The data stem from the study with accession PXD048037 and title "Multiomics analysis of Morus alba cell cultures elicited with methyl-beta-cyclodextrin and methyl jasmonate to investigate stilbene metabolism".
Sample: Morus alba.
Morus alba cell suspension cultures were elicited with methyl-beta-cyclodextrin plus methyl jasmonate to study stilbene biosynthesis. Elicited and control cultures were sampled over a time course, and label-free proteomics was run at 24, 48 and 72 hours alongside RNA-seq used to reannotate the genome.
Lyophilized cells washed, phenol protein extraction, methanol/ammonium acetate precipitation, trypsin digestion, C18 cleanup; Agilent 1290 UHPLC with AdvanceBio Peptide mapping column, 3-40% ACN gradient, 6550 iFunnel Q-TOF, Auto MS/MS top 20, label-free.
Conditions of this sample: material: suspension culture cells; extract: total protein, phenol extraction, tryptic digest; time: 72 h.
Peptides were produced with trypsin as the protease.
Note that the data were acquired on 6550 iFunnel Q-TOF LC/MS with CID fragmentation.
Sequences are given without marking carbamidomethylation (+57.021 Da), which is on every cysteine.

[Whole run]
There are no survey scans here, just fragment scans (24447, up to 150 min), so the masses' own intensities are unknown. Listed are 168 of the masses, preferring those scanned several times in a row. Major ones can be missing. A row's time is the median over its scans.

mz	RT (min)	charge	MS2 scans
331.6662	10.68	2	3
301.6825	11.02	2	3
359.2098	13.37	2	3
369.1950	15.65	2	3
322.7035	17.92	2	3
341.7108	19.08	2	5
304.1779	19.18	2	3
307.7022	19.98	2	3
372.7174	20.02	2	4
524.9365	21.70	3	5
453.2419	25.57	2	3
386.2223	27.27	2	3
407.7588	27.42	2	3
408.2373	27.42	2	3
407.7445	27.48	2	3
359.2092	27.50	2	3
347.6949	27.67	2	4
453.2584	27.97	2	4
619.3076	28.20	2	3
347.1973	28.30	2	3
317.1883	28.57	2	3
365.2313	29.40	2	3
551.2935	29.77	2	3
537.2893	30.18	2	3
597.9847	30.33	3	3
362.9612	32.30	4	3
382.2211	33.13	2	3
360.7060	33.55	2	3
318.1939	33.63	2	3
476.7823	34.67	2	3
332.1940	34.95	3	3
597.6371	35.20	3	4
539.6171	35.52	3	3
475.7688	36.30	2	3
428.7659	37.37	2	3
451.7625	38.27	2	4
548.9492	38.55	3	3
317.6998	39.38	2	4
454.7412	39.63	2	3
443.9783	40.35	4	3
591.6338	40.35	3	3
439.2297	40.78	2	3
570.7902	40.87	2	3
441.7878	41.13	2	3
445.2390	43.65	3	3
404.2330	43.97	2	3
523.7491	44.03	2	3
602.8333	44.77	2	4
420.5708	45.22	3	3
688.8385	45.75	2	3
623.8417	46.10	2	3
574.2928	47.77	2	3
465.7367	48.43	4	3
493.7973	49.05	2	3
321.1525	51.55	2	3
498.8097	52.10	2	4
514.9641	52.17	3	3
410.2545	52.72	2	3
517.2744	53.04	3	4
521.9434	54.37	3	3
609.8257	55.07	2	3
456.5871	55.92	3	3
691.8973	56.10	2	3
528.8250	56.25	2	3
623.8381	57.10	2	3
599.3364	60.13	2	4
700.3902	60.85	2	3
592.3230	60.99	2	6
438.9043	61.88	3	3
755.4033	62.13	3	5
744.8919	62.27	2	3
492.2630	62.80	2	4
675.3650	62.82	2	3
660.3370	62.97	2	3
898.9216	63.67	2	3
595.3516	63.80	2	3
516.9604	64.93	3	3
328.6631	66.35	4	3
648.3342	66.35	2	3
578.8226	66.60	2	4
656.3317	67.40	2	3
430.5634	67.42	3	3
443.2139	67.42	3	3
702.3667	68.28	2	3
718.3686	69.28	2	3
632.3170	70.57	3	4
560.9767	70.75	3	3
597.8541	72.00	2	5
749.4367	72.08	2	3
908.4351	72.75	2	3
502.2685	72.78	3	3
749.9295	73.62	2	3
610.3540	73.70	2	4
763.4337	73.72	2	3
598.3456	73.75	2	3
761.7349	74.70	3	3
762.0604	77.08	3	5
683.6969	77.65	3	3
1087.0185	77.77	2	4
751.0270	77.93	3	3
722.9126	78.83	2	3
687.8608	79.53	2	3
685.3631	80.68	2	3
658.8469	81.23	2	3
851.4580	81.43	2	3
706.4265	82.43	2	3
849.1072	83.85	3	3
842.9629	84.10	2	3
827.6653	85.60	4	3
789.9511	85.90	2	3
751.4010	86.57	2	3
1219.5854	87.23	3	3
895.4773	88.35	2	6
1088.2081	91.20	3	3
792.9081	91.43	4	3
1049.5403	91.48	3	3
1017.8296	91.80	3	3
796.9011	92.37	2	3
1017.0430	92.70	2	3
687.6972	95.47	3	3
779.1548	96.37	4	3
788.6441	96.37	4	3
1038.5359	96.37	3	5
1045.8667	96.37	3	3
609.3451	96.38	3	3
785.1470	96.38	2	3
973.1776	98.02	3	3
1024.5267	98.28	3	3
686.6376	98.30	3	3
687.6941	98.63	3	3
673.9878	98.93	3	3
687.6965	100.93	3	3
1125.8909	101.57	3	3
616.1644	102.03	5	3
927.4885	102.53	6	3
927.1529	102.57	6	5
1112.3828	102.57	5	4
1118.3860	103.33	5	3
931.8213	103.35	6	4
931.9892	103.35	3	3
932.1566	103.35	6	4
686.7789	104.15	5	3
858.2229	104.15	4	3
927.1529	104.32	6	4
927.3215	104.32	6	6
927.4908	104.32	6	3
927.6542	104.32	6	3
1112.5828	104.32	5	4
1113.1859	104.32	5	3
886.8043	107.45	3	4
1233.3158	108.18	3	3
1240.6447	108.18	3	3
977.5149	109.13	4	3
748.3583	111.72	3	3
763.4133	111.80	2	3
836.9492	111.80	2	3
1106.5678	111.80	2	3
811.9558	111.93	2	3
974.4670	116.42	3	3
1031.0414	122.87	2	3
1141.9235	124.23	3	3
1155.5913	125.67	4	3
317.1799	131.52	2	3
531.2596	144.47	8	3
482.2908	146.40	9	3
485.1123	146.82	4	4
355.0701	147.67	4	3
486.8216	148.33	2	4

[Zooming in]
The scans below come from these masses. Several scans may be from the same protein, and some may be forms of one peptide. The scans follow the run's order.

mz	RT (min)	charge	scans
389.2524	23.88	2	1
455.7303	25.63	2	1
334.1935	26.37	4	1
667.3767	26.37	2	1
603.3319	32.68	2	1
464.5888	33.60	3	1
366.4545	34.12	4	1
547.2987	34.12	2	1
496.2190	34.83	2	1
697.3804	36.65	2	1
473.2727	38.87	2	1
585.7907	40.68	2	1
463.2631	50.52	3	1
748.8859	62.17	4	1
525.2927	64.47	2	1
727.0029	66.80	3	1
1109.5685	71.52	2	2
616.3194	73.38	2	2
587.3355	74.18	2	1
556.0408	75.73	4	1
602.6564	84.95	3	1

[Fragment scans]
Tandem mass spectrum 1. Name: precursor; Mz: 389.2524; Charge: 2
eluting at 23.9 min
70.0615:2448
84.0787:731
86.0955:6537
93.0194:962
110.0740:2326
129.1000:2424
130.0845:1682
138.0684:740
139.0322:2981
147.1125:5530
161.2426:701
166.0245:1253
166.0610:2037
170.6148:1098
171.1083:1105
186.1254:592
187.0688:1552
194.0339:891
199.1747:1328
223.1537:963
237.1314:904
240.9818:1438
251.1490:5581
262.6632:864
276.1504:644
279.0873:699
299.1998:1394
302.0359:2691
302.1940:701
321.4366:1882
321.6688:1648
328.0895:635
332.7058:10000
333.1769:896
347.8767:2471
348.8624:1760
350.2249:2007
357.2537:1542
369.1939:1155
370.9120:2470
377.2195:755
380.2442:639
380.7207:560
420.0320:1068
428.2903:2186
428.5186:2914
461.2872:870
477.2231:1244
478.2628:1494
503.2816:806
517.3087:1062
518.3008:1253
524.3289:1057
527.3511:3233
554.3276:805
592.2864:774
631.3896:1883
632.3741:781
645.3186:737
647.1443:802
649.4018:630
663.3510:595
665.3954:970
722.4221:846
Rank 1: IHVAPIK - 98%
From: DNA damage-inducible protein 1 (L484_023749, W9RCT4, Morus notabilis)
Fragment matches:
147.1125  y1 +K
357.2537  y3 +PI
428.2903  y4 +A
527.3511  y5 +V
332.7058  y6^2+ +H
251.1490  b2 +IH
350.2249  b3 +V
518.3008  b5 +AP
631.3896  b6 +I
129.1000  y1-H2O
130.0845  y1-NH3
223.1537  a2
380.2442  parent-H2O^2+
237.1314  int. HV
86.0955  immonium L/I
110.0740  immonium H

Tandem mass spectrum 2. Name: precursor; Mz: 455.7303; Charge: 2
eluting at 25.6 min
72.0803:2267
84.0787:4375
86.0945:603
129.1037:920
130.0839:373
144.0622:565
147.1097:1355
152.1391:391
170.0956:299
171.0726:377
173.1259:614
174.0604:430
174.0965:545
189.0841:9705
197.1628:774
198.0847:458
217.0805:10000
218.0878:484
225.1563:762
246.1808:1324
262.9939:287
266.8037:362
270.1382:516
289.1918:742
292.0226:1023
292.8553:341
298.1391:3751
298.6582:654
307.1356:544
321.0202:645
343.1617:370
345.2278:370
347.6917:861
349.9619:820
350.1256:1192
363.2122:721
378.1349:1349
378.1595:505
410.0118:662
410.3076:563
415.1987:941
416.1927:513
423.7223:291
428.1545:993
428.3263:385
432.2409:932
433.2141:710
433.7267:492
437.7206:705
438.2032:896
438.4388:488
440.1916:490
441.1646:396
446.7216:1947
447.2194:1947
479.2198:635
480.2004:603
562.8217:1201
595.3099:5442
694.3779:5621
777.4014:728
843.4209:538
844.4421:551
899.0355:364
Rank 1: DTVYDAVK - 95%
From: CBS domain-containing protein CBSX3 (L484_022685, W9R5S5, Morus notabilis)
Fragment matches:
246.1808  y2 +VK
432.2409  y4 +DA
595.3099  y5 +Y
694.3779  y6 +V
347.6917  y6^2+
217.0805  b2 +DT
479.2198  b4 +VY
129.1037  y1-H2O
130.0839  y1-NH3
777.4014  y7-H2O
298.1391  b3-H2O
189.0841  a2
446.7216  parent-H2O^2+
447.2194  parent-NH3^2+
72.0803  immonium V

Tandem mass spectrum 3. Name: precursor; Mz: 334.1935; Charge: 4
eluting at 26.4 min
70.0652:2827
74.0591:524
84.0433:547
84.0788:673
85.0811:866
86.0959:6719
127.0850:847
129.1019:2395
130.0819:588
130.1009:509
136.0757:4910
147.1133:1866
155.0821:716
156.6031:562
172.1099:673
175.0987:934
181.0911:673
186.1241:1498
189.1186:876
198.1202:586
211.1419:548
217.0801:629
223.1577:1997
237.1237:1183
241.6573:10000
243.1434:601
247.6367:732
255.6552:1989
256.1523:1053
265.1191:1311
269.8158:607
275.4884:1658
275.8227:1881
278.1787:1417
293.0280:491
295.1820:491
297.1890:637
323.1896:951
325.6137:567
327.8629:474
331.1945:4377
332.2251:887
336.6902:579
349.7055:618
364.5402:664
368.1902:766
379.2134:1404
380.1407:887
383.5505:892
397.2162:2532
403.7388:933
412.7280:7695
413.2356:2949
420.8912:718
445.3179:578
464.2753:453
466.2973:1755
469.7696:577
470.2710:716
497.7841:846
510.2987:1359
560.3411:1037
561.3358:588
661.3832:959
Rank 1: GKGPGLYTDIGKK - 99%
From: Mitochondrial outer membrane protein porin of 34 kDa (L484_001516, W9QZM5, Morus notabilis)
Fragment matches:
147.1133  y1 +K
74.0591  y1^2+
332.2251  y3 +GK
445.3179  y4 +I
223.1577  y4^2+
560.3411  y5 +D
661.3832  y6 +T
331.1945  y6^2+
412.7280  y7^2+ +Y
275.4884  y7^3+
497.7841  y9^2+ +GL
364.5402  y10^3+ +P
383.5505  y11^3+ +G
186.1241  b2 +GK
243.1434  b3 +G
397.2162  b5 +PG
510.2987  b6 +L
255.6552  b6^2+
129.1019  y1-H2O
379.2134  b5-H2O
127.0850  int. GP-CO
155.0821  int. GP
217.0801  int. TD
237.1237  int. YT-CO
265.1191  int. YT
70.0652  immonium P
86.0959  immonium L/I
136.0757  immonium Y

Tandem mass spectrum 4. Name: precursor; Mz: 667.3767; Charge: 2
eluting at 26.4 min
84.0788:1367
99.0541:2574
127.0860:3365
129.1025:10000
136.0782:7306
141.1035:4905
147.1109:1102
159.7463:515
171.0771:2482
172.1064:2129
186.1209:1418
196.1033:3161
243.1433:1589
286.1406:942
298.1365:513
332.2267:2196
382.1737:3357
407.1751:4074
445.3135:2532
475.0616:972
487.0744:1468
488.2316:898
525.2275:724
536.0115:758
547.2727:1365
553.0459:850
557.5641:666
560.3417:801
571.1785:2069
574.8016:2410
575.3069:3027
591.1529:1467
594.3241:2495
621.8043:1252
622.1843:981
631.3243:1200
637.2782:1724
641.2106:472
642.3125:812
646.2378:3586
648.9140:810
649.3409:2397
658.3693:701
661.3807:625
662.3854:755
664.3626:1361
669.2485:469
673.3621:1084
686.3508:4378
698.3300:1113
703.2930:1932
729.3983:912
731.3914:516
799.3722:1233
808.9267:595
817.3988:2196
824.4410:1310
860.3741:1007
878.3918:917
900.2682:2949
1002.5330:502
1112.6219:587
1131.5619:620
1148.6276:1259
Same neutral mass as scan 3, in a different charge state and at about the same time. Recurring here: scan 3's b2, b3, y1, y3, y4, y5 and y6.
Rank 1: GKGPGLYTDIGKK - 99%
From: Mitochondrial outer membrane protein porin of 34 kDa (L484_001516, W9QZM5, Morus notabilis)
Fragment matches:
147.1109  y1 +K
332.2267  y3 +GK
445.3135  y4 +I
560.3417  y5 +D
661.3807  y6 +T
824.4410  y7 +Y
1148.6276  y11
186.1209  b2 +GK
243.1433  b3 +G
673.3621  b7
1002.5330  b10 +TDI
594.3241  b12^2+ +GK
129.1025  y1-H2O
658.3693  parent-H2O^2+
84.0788  immonium K-NH3
136.0782  immonium Y

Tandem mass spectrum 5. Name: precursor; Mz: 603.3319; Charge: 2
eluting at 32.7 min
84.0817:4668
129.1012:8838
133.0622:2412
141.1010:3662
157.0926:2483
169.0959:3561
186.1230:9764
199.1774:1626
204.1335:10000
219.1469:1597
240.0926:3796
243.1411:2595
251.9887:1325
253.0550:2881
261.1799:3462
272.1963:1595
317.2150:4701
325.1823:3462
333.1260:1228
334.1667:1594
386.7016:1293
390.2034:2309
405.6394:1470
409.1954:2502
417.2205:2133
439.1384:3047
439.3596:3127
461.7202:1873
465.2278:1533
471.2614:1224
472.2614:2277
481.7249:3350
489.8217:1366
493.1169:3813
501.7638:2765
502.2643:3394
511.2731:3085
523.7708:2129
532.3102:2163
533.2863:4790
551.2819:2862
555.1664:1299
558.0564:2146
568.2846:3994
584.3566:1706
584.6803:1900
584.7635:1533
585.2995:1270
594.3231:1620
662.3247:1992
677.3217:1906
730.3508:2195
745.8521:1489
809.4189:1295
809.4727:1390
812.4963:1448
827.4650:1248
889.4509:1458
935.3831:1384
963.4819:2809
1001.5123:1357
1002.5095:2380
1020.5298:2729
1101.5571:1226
Against scan 4, the neutral mass is about 128.09 Da lighter. The peaks in common include that scan's b2 and b3. Shifted by that mass: that scan's y3 to 204.1335 (y2 here), y4 to 317.2150 (y3 here), y6 to 533.2863 (y5 here), y11 to 1020.5298 (y10 here).
Rank 1: GKGPGLYTDIGK - 90%
From: Mitochondrial outer membrane protein porin of 34 kDa (L484_001516, W9QZM5, Morus notabilis)
Fragment matches:
204.1335  y2 +GK
317.2150  y3 +I
533.2863  y5 +TD
1020.5298  y10
186.1230  b2 +GK
243.1411  b3 +G
889.4509  b9
1002.5095  b10 +I
501.7638  b10^2+
129.1012  y1-H2O
502.2643  y10-NH3^2+
169.0959  b2-NH3
594.3231  parent-H2O^2+
325.1823  int. GPGL
84.0817  immonium K-NH3

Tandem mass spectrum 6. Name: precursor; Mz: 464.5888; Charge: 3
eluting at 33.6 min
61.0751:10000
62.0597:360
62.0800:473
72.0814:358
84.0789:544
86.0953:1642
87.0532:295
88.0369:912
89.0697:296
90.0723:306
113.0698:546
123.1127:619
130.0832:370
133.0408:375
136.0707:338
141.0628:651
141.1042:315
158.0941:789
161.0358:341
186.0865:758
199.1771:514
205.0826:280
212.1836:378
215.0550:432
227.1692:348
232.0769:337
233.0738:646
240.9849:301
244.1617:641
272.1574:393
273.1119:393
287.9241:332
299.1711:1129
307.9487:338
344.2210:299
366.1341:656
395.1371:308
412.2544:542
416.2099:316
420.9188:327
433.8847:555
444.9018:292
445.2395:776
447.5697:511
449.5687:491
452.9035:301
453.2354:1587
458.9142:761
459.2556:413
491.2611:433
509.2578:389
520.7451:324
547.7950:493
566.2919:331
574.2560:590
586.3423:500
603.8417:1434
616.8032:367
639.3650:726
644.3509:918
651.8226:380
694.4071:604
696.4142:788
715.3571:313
Rank 1: NALIQHEWRPK - 95%
From: Mitochondrial outer membrane protein porin of 34 kDa (L484_001516, W9QZM5, Morus notabilis)
Fragment matches:
244.1617  y2 +PK
586.3423  y4 +WR
603.8417  y9^2+
639.3650  y10^2+ +A
186.0865  b2 +NA
299.1711  b3 +L
412.2544  b4 +I
566.2919  b9-NH3^2+
158.0941  a2
458.9142  parent-NH3^3+
86.0953  immonium L/I

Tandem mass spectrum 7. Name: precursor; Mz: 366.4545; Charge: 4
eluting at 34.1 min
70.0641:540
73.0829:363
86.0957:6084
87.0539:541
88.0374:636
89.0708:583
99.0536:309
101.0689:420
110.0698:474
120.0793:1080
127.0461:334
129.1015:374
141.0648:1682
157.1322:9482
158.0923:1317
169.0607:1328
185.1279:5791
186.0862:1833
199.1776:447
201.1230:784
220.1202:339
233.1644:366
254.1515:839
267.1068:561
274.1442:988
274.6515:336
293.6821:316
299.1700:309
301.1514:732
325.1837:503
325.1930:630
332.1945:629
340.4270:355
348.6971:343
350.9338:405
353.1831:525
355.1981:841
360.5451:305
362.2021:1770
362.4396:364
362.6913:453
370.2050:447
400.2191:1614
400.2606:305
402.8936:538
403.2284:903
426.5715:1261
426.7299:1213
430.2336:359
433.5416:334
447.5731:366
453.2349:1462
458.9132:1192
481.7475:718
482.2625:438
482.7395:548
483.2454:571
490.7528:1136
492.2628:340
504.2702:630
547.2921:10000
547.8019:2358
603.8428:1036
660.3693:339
Rank 1: ANALIQHEWRPK - 99%
From: Mitochondrial outer membrane protein porin of 34 kDa (L484_001516, W9QZM5, Morus notabilis)
Fragment matches:
400.2606  y3 +RPK
293.6821  y4^2+ +W
426.7299  y6^2+ +HE
490.7528  y7^2+ +Q
547.2921  y8^2+ +I
603.8428  y9^2+ +L
402.8936  y9^3+
426.5715  y10^3+ +A
186.0862  b2 +AN
370.2050  b4 +AL
129.1015  y1-H2O
481.7475  y7-H2O^2+
169.0607  b2-NH3
353.1831  b4-NH3
158.0923  a2
362.2021  parent-NH3^4+
157.1322  int. AL-CO
185.1279  int. AL
267.1068  int. HE
299.1700  int. NAL
70.0641  immonium P
86.0957  immonium L/I
87.0539  immonium N
101.0689  immonium Q
110.0698  immonium H

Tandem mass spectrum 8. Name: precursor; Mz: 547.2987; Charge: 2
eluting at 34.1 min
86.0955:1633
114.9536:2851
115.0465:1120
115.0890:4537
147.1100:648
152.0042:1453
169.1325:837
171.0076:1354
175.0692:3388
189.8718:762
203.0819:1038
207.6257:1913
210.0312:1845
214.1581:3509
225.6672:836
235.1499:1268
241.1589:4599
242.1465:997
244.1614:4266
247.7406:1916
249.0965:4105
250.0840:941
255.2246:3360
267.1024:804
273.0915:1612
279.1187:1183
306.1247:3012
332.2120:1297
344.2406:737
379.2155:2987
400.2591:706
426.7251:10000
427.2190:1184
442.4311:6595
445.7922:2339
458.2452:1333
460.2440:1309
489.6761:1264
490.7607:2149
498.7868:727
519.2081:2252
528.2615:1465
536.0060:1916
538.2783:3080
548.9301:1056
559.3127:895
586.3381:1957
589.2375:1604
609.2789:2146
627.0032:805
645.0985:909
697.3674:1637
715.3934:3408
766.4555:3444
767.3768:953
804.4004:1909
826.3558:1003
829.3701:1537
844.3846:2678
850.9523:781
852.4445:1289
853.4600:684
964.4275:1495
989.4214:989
Against scan 7, the neutral mass is about 369.21 Da lighter. Recurring here: that scan's y3, y6^2+ and y7^2+.
Rank 1: IQHEWRPK - 99%
From: Mitochondrial outer membrane protein porin of 34 kDa (L484_001516, W9QZM5, Morus notabilis)
Fragment matches:
147.1100  y1 +K
244.1614  y2 +P
400.2591  y3 +R
586.3381  y4 +W
715.3934  y5 +E
852.4445  y6 +H
426.7251  y6^2+
490.7607  y7^2+ +Q
242.1465  b2 +IQ
379.2155  b3 +H
697.3674  y5-H2O
214.1581  a2
538.2783  parent-H2O^2+
609.2789  int. HEWR
86.0955  immonium L/I

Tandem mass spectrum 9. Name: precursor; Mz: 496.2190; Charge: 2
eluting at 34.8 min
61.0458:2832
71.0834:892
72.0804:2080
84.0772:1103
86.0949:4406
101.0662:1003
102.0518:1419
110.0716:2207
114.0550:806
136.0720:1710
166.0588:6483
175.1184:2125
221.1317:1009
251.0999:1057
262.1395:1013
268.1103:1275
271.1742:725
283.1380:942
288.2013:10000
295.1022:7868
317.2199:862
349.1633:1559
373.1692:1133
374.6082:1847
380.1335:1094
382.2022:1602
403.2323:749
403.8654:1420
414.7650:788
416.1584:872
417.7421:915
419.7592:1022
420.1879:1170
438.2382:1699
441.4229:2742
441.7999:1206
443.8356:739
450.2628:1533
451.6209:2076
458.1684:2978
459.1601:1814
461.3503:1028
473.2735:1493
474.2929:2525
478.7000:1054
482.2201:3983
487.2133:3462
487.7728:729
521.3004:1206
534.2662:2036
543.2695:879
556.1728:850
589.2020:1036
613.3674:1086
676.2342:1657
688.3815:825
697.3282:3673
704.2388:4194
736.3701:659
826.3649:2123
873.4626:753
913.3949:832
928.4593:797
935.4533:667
Rank 1: [+27.9949]-HEYMDLR - 85%
From: Proteasome subunit beta (L484_022430, W9QSD8, Morus notabilis)
Fragment matches:
175.1184  y1 +R
288.2013  y2 +L
403.2323  y3 +D
534.2662  y4 +M
697.3282  y5 +Y
349.1633  y5^2+
826.3649  y6 +E
166.0588  b1 +[+27.9949]-H
295.1022  b2 +E
458.1684  b3 +Y
589.2020  b4 +M
704.2388  b5 +D
271.1742  y2-NH3
676.2342  a5
487.2133  parent-H2O^2+
86.0949  immonium L/I
110.0716  immonium H
136.0720  immonium Y

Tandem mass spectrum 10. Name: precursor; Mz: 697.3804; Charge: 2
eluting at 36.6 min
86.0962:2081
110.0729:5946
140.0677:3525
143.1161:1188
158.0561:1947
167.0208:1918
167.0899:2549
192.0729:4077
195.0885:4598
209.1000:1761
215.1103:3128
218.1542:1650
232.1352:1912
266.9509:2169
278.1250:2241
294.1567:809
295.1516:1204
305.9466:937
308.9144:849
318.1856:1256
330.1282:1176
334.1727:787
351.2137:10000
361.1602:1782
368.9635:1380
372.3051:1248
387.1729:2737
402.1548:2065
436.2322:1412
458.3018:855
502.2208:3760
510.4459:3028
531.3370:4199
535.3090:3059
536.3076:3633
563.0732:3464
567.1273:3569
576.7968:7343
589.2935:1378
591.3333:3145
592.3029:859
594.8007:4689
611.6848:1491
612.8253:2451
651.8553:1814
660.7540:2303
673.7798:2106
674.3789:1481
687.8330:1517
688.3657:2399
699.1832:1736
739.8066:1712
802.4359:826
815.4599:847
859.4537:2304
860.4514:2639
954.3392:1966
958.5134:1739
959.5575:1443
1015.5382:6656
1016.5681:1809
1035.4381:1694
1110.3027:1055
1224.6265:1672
Rank 1: GIAHGVGQSEILGR - 90%
From: DNA damage-inducible protein 1 (L484_023749, W9RCT4, Morus notabilis)
Fragment matches:
232.1352  y2 +GR
458.3018  y4 +IL
674.3789  y6 +SE
802.4359  y7 +Q
859.4537  y8 +G
958.5134  y9 +V
1015.5382  y10 +G
576.7968  y11^2+ +H
436.2322  b5
535.3090  b6 +V
215.1103  y2-NH3
143.1161  a2
688.3657  parent-H2O^2+
86.0962  immonium L/I
110.0729  immonium H

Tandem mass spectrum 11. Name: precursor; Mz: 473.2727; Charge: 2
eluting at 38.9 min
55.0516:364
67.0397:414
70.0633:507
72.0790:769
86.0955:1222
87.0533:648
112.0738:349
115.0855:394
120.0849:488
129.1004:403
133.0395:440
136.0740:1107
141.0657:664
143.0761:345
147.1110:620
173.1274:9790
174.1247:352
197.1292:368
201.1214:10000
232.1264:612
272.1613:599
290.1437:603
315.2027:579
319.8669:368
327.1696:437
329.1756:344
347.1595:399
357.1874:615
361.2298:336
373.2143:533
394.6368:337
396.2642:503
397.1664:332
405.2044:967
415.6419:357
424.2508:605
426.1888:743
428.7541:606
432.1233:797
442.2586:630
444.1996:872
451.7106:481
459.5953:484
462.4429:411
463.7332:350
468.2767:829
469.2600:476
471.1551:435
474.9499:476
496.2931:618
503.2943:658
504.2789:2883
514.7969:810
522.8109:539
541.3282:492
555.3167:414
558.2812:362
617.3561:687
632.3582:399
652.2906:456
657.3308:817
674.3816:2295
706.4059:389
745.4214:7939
Rank 1: SIAGIVTER - 98%
From: CBS domain-containing protein CBSX3 (L484_022685, W9R5S5, Morus notabilis)
Fragment matches:
405.2044  y3 +TER
504.2789  y4 +V
617.3561  y5 +I
674.3816  y6 +G
745.4214  y7 +A
373.2143  y7^2+
201.1214  b2 +SI
272.1613  b3 +A
329.1756  b4 +G
442.2586  b5 +I
541.3282  b6 +V
424.2508  b5-H2O
173.1274  a2
72.0790  immonium V
86.0955  immonium L/I

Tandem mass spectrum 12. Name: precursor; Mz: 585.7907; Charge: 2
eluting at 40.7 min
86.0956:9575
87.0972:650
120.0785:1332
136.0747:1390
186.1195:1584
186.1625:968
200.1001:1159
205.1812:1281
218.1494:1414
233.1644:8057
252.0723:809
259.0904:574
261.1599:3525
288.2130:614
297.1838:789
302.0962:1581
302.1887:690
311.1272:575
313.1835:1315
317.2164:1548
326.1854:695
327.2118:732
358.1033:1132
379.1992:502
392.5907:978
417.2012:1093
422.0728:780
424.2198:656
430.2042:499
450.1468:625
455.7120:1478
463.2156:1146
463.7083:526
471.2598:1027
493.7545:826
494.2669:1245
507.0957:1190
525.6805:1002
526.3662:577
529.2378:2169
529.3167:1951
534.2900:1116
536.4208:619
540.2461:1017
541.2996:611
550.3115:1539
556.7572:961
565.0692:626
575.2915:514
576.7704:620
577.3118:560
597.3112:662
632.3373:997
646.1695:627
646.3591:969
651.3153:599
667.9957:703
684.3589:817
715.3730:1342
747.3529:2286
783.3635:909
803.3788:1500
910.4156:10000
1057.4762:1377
Rank 1: LFYD[+14.0157]GEDVAK - 35%; LFYDGED[+14.0157]VAK - 30%; LFYDGE[+14.0157]DVAK - 25%
The doubt is over which residue is modified.
From: Protein disulfide-isomerase 5-1 (L484_014410, W9RN46, Morus notabilis)
Fragment matches under the best match:
218.1494  y2 +AK
317.2164  y3 +V
747.3529  y7
910.4156  y8 +Y
455.7120  y8^2+
1057.4762  y9 +F
529.2378  y9^2+
261.1599  b2 +LF
424.2198  b3 +Y
233.1644  a2
302.0962  int. GED
86.0956  immonium L/I
120.0785  immonium F
136.0747  immonium Y

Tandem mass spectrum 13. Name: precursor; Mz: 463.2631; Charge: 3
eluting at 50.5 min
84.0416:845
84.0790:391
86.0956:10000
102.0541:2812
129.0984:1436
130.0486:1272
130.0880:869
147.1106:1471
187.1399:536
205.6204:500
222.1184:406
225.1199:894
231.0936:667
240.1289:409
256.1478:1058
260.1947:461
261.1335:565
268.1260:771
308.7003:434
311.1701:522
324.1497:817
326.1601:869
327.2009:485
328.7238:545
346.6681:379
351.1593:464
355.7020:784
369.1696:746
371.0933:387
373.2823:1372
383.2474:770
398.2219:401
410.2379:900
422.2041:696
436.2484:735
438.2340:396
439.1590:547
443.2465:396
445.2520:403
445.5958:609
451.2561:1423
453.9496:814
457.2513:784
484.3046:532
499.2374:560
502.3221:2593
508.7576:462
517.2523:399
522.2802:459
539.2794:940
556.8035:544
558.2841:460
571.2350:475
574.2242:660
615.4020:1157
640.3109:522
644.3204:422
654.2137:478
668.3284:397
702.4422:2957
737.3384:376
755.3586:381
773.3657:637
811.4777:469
Rank 1: [+43.0058]-LASLSEELLIEK - 40%
From: GrpE protein homolog (L484_004151, W9QF93, Morus notabilis), if the peptide is right
Fragment matches:
147.1106  y1 +K
502.3221  y4 +LIE
615.4020  y5 +L
644.3204  b6
773.3657  b7 +E
130.0880  y1-NH3
484.3046  y4-H2O
410.2379  b4-H2O
755.3586  b7-H2O
457.2513  parent-H2O^3+
84.0790  immonium K-NH3
86.0956  immonium L/I
102.0541  immonium E

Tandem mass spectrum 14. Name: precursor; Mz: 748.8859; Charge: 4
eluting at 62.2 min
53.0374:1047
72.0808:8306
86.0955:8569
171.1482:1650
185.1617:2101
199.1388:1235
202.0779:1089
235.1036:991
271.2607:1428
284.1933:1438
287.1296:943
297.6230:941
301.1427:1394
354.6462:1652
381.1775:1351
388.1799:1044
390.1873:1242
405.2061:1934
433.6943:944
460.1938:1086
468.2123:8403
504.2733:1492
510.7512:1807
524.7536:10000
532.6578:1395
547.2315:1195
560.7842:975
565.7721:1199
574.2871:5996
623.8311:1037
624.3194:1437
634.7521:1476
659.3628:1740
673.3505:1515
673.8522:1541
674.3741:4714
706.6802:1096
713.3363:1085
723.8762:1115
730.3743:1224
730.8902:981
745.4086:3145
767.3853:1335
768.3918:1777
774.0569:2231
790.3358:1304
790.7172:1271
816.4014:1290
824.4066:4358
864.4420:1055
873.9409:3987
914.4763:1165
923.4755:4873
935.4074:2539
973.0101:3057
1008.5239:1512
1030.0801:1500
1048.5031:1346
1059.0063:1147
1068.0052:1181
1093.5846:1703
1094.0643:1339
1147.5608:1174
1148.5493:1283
Against scan 11, the neutral mass is about 2046.98 Da heavier. Shared peaks include scan 11's y3, y4, y6 and y7.
Rank 1: SMTHHNVGALVVVNSEEDKSIAGIVTER - 99%
From: CBS domain-containing protein CBSX3 (L484_022685, W9R5S5, Morus notabilis)
Fragment matches:
405.2061  y3 +TER
504.2733  y4 +V
674.3741  y6 +GI
745.4086  y7 +A
723.8762  y13^2+
767.3853  y14^2+ +S
824.4066  y15^2+ +N
873.9409  y16^2+ +V
923.4755  y17^2+ +V
973.0101  y18^2+ +V
1093.5846  y21^2+ +GAL
297.6230  b5^2+
354.6462  b6^2+ +N
935.4074  b9 +VGA
468.2123  b9^2+
1048.5031  b10 +L
524.7536  b10^2+
1147.5608  b11 +V
574.2871  b11^2+
673.3505  b13^2+ +VV
730.3743  b14^2+ +N
1068.0052  b20^2+
287.1296  y2-NH3
388.1799  y3-NH3
914.4763  y17-H2O^2+
790.3358  b7-NH3
565.7721  b11-NH3^2+
1059.0063  b20-H2O^2+
284.1933  int. ALV
72.0808  immonium V
86.0955  immonium L/I
673.8522  b13^2+ 13C

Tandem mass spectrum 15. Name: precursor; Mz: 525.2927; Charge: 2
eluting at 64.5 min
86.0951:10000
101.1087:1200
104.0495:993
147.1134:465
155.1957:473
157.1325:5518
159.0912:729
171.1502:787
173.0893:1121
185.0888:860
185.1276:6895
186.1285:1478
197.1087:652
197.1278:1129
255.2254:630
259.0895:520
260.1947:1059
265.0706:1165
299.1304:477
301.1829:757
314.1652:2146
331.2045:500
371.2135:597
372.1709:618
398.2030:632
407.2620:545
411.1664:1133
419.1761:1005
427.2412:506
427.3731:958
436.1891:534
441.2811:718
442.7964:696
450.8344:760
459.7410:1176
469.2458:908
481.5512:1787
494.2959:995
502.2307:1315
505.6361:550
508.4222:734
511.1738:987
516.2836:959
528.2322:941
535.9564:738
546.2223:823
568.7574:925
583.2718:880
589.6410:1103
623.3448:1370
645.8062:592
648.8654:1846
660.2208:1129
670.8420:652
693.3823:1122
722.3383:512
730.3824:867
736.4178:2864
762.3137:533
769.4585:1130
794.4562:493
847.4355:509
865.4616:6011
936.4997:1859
Rank 1: LAEIESFLK - 90%
From: GrpE protein homolog (L484_004151, W9QF93, Morus notabilis)
Fragment matches:
147.1134  y1 +K
260.1947  y2 +L
407.2620  y3 +F
494.2959  y4 +S
623.3448  y5 +E
736.4178  y6 +I
865.4616  y7 +E
936.4997  y8 +A
185.1276  b2 +LA
314.1652  b3 +E
847.4355  y7-H2O
459.7410  y8-H2O^2+
157.1325  a2
516.2836  parent-H2O^2+
86.0951  immonium L/I

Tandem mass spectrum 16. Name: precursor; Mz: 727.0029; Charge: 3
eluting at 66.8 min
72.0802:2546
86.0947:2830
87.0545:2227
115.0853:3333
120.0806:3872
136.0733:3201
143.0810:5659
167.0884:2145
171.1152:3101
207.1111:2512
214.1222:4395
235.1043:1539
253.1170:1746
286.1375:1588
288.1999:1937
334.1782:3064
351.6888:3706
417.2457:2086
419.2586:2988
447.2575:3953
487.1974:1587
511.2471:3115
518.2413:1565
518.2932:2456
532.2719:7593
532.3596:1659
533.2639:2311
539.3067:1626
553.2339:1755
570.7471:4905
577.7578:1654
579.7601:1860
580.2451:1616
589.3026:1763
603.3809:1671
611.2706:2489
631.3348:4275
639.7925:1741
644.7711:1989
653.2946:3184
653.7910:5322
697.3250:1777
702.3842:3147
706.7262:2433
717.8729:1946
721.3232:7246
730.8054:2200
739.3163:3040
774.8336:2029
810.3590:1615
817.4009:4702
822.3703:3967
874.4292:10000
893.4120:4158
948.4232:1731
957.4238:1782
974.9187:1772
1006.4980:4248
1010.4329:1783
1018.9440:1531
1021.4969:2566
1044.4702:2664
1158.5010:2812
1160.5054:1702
Rank 1: AAAALHDCFSNFGDAVDEIR - 99%
From: 21 kDa protein (L484_011998, W9RGV6, Morus notabilis)
Fragment matches:
288.1999  y2 +IR
417.2457  y3 +E
532.2719  y4 +D
631.3348  y5 +V
702.3842  y6 +A
351.6888  y6^2+
817.4009  y7 +D
874.4292  y8 +G
1021.4969  y9 +F
511.2471  y9^2+
1018.9440  y18^2+
143.0810  b2 +AA
214.1222  b3 +A
810.3590  b8
957.4238  b9 +F
1044.4702  b10 +S
1158.5010  b11 +N
579.7601  b11^2+
653.2946  b12^2+ +F
739.3163  b14^2+ +GD
774.8336  b15^2+ +A
974.9187  y17-NH3^2+
1010.4329  y18-NH3^2+
570.7471  b11-H2O^2+
644.7711  b12-NH3^2+
730.8054  b14-NH3^2+
115.0853  a2
721.3232  parent-NH3^3+
286.1375  int. DAV
72.0802  immonium V
86.0947  immonium L/I
87.0545  immonium N
120.0806  immonium F
Probably co-isolated: YLGLLATGMTADAR [z=2] - b3 334.1782, b4 447.2575, y9 893.4120, y10 1006.4980

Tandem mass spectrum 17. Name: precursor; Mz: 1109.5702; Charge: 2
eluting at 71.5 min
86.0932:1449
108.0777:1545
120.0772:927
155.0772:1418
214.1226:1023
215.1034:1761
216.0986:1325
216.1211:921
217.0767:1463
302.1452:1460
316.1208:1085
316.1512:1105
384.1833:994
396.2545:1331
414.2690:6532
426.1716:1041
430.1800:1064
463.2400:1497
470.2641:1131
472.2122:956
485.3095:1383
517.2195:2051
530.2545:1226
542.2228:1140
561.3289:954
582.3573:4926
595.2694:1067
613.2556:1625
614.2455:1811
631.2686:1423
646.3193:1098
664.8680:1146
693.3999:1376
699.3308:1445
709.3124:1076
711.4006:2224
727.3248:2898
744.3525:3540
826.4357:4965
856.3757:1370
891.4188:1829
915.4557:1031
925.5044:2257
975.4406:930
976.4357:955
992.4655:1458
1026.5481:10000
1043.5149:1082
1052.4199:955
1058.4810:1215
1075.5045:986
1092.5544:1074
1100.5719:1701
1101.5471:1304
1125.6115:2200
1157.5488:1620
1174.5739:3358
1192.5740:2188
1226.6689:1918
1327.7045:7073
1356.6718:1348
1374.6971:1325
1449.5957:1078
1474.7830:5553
Rank 1: VDTNSNLFTTVTVDEPAPGLK - 99%
From: Mitochondrial outer membrane protein porin of 34 kDa (L484_001516, W9QZM5, Morus notabilis)
Fragment matches:
414.2690  y4
485.3095  y5 +A
582.3573  y6 +P
711.4006  y7 +E
826.4357  y8 +D
925.5044  y9 +V
1026.5481  y10 +T
1125.6115  y11 +V
1226.6689  y12 +T
1327.7045  y13 +T
1474.7830  y14 +F
215.1034  b2 +VD
316.1512  b3 +T
517.2195  b5 +NS
631.2686  b6 +N
744.3525  b7 +L
891.4188  b8 +F
992.4655  b9 +T
1192.5740  b11 +TV
693.3999  y7-H2O
613.2556  b6-H2O
614.2455  b6-NH3
727.3248  b7-NH3
975.4406  b9-NH3
1075.5045  b10-H2O
1174.5739  b11-H2O
1374.6971  b13-H2O
1100.5719  parent-H2O^2+
216.0986  int. TN
976.4357  b9-NH3 13C

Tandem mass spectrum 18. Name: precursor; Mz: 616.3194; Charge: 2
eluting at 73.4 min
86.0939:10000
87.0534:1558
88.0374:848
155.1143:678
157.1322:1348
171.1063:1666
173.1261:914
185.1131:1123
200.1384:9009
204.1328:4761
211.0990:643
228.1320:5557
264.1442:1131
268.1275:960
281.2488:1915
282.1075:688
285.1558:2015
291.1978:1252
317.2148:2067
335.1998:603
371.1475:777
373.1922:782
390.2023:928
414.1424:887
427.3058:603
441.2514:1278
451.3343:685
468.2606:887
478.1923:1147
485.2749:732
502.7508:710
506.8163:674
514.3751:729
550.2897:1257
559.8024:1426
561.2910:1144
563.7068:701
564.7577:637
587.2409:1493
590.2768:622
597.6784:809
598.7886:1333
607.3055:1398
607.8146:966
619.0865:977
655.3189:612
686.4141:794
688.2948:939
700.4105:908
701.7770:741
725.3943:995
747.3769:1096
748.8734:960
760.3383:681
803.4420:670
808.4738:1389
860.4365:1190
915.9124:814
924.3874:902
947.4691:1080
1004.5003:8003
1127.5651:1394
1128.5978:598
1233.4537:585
Rank 1: NLGSLWEDLGK - 99%
From: Protein disulfide-isomerase 5-1 (L484_014410, W9RN46, Morus notabilis)
Fragment matches:
204.1328  y2 +GK
317.2148  y3 +L
561.2910  y5 +ED
747.3769  y6 +W
860.4365  y7 +L
947.4691  y8 +S
1004.5003  y9 +G
502.7508  y9^2+
228.1320  b2 +NL
285.1558  b3 +G
485.2749  b5 +SL
550.2897  y10-H2O^2+
268.1275  b3-NH3
87.0534  a1
200.1384  a2
607.3055  parent-H2O^2+
607.8146  parent-NH3^2+
86.0939  immonium L/I
88.0374  immonium D

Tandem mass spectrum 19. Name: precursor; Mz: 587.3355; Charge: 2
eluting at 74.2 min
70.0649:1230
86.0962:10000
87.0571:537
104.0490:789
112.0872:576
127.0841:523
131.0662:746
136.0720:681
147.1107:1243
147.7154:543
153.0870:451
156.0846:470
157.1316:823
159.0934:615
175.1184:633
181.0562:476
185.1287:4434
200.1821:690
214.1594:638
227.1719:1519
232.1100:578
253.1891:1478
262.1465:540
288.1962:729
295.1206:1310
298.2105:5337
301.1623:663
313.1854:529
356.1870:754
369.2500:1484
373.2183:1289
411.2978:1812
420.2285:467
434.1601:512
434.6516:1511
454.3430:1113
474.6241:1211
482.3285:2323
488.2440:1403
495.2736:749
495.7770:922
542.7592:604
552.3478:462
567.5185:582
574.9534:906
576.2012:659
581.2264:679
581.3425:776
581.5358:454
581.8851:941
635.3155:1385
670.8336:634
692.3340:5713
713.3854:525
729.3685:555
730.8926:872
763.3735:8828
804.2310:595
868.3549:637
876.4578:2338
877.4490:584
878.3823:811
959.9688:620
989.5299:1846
Rank 1: LALLAGFDPTR - 99%
From: diaminopimelate decarboxylase (L484_008751, W9RRC0, Morus notabilis)
Fragment matches:
175.1184  y1 +R
373.2183  y3 +PT
488.2440  y4 +D
635.3155  y5 +F
692.3340  y6 +G
763.3735  y7 +A
876.4578  y8 +L
989.5299  y9 +L
495.2736  y9^2+
185.1287  b2 +LA
298.2105  b3 +L
411.2978  b4 +L
482.3285  b5 +A
356.1870  y3-NH3
157.1316  a2
369.2500  int. ALLA
70.0649  immonium P
86.0962  immonium L/I
112.0872  immonium R-NH3
495.7770  y9^2+ 13C

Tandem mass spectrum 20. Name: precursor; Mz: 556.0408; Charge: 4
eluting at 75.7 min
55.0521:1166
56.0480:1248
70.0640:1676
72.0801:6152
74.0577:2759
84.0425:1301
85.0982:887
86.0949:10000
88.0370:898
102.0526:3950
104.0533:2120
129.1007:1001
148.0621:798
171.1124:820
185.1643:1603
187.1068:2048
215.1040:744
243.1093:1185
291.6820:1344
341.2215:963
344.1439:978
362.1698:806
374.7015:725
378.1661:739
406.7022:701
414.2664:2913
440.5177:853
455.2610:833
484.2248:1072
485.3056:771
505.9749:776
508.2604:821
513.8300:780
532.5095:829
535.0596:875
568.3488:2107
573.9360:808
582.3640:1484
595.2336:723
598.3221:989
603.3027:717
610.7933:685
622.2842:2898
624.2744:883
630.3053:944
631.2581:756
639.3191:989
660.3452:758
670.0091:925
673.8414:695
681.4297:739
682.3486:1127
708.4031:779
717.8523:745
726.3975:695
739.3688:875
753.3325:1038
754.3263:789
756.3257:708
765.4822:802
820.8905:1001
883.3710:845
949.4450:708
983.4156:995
Rank 1: VDTNSNLFTTVTVDEPAPGLK selected as M+3 - 75%
From: Mitochondrial outer membrane protein porin of 34 kDa (L484_001516, W9QZM5, Morus notabilis), if the peptide is right
Fragment matches:
414.2664  y4
485.3056  y5 +A
582.3640  y6 +P
291.6820  y6^2+
215.1040  b2 +VD
631.2581  b6
129.1007  y1-H2O
187.1068  a2
344.1439  int. VDE
70.0640  immonium P
72.0801  immonium V
84.0425  immonium E-H2O
86.0949  immonium L/I

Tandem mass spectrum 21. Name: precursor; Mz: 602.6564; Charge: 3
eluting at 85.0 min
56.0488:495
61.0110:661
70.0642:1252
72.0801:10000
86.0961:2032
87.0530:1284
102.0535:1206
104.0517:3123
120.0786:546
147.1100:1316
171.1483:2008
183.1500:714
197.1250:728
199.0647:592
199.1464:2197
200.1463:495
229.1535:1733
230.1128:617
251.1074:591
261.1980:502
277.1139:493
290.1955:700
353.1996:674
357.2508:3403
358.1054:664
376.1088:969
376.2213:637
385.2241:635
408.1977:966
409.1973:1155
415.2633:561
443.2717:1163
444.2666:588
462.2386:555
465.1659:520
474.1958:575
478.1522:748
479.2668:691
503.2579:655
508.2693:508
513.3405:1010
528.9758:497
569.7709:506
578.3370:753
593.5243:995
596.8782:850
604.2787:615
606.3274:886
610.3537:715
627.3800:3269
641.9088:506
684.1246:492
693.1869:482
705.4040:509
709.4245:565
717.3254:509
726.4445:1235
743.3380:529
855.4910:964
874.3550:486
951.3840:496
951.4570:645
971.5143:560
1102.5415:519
Rank 1: VVMLYVDMEVNGVPLK - 99%
From: DNA damage-inducible protein 1 (L484_023749, W9RCT4, Morus notabilis)
Fragment matches:
147.1100  y1 +K
357.2508  y3 +PL
513.3405  y5 +GV
627.3800  y6 +N
726.4445  y7 +V
855.4910  y8 +E
199.1464  b2 +VV
443.2717  b4 +ML
606.3274  b5 +Y
705.4040  b6 +V
951.4570  b8 +DM
610.3537  y6-NH3
709.4245  y7-NH3
171.1483  a2
578.3370  a5
376.2213  int. LYV
70.0642  immonium P
72.0801  immonium V
86.0961  immonium L/I
102.0535  immonium E
104.0517  immonium M

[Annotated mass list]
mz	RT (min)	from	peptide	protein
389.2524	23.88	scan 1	IHVAPIK	DNA damage-inducible protein 1 (W9RCT4)
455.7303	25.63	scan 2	DTVYDAVK	CBS domain-containing protein CBSX3 (W9R5S5)
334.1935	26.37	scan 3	GKGPGLYTDIGKK	Mitochondrial outer membrane protein porin of 34 kDa (W9QZM5)
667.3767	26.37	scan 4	GKGPGLYTDIGKK	Mitochondrial outer membrane protein porin of 34 kDa (W9QZM5)
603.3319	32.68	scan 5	GKGPGLYTDIGK	Mitochondrial outer membrane protein porin of 34 kDa (W9QZM5)
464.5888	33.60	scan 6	NALIQHEWRPK	Mitochondrial outer membrane protein porin of 34 kDa (W9QZM5)
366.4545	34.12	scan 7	ANALIQHEWRPK	Mitochondrial outer membrane protein porin of 34 kDa (W9QZM5)
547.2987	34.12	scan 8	IQHEWRPK	Mitochondrial outer membrane protein porin of 34 kDa (W9QZM5)
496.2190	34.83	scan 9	[+27.9949]-HEYMDLR	Proteasome subunit beta (W9QSD8)
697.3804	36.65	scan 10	GIAHGVGQSEILGR	DNA damage-inducible protein 1 (W9RCT4)
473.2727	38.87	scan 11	SIAGIVTER	CBS domain-containing protein CBSX3 (W9R5S5)
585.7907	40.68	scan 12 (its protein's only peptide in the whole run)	LFYD[+14.0157]GEDVAK (site uncertain)	Protein disulfide-isomerase 5-1 (W9RN46) (rests on one peptide)
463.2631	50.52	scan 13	[+43.0058]-LASLSEELLIEK (only a guess)	GrpE protein homolog (W9QF93), if the peptide is right
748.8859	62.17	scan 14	SMTHHNVGALVVVNSEEDKSIAGIVTER	CBS domain-containing protein CBSX3 (W9R5S5)
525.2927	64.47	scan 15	LAEIESFLK	GrpE protein homolog (W9QF93)
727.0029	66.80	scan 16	AAAALHDCFSNFGDAVDEIR	21 kDa protein (W9RGV6)
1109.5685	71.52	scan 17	VDTNSNLFTTVTVDEPAPGLK	Mitochondrial outer membrane protein porin of 34 kDa (W9QZM5)
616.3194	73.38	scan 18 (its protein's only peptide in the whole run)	NLGSLWEDLGK	Protein disulfide-isomerase 5-1 (W9RN46) (rests on one peptide)
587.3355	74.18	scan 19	LALLAGFDPTR	diaminopimelate decarboxylase (W9RRC0)
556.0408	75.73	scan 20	VDTNSNLFTTVTVDEPAPGLK selected as M+3 (uncertain)	Mitochondrial outer membrane protein porin of 34 kDa (W9QZM5), if the peptide is right
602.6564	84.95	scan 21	VVMLYVDMEVNGVPLK	DNA damage-inducible protein 1 (W9RCT4)

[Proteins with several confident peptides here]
- Scans 1, 10 and 21: 3 peptides of DNA damage-inducible protein 1 (L484_023749, W9RCT4, Morus notabilis). These scans cover residues 194-209 and 306-326 of its 475 residues.
- Scans 2, 11 and 14: 3 peptides of CBS domain-containing protein CBSX3 (L484_022685, W9R5S5, Morus notabilis). These scans cover residues 78-113 of its 474 residues.
- Scans 3, 4, 5, 6, 7, 8 and 17: 6 peptides of Mitochondrial outer membrane protein porin of 34 kDa (L484_001516, W9QZM5, Morus notabilis). These scans cover residues 2-14, 71-91 and 237-248 of its 276 residues. Scan 20 may belong here too.
- Scans 12 and 18: 2 peptides of Protein disulfide-isomerase 5-1 (L484_014410, W9RN46, Morus notabilis). These scans cover residues 60-70 and 105-114 of its 146 residues.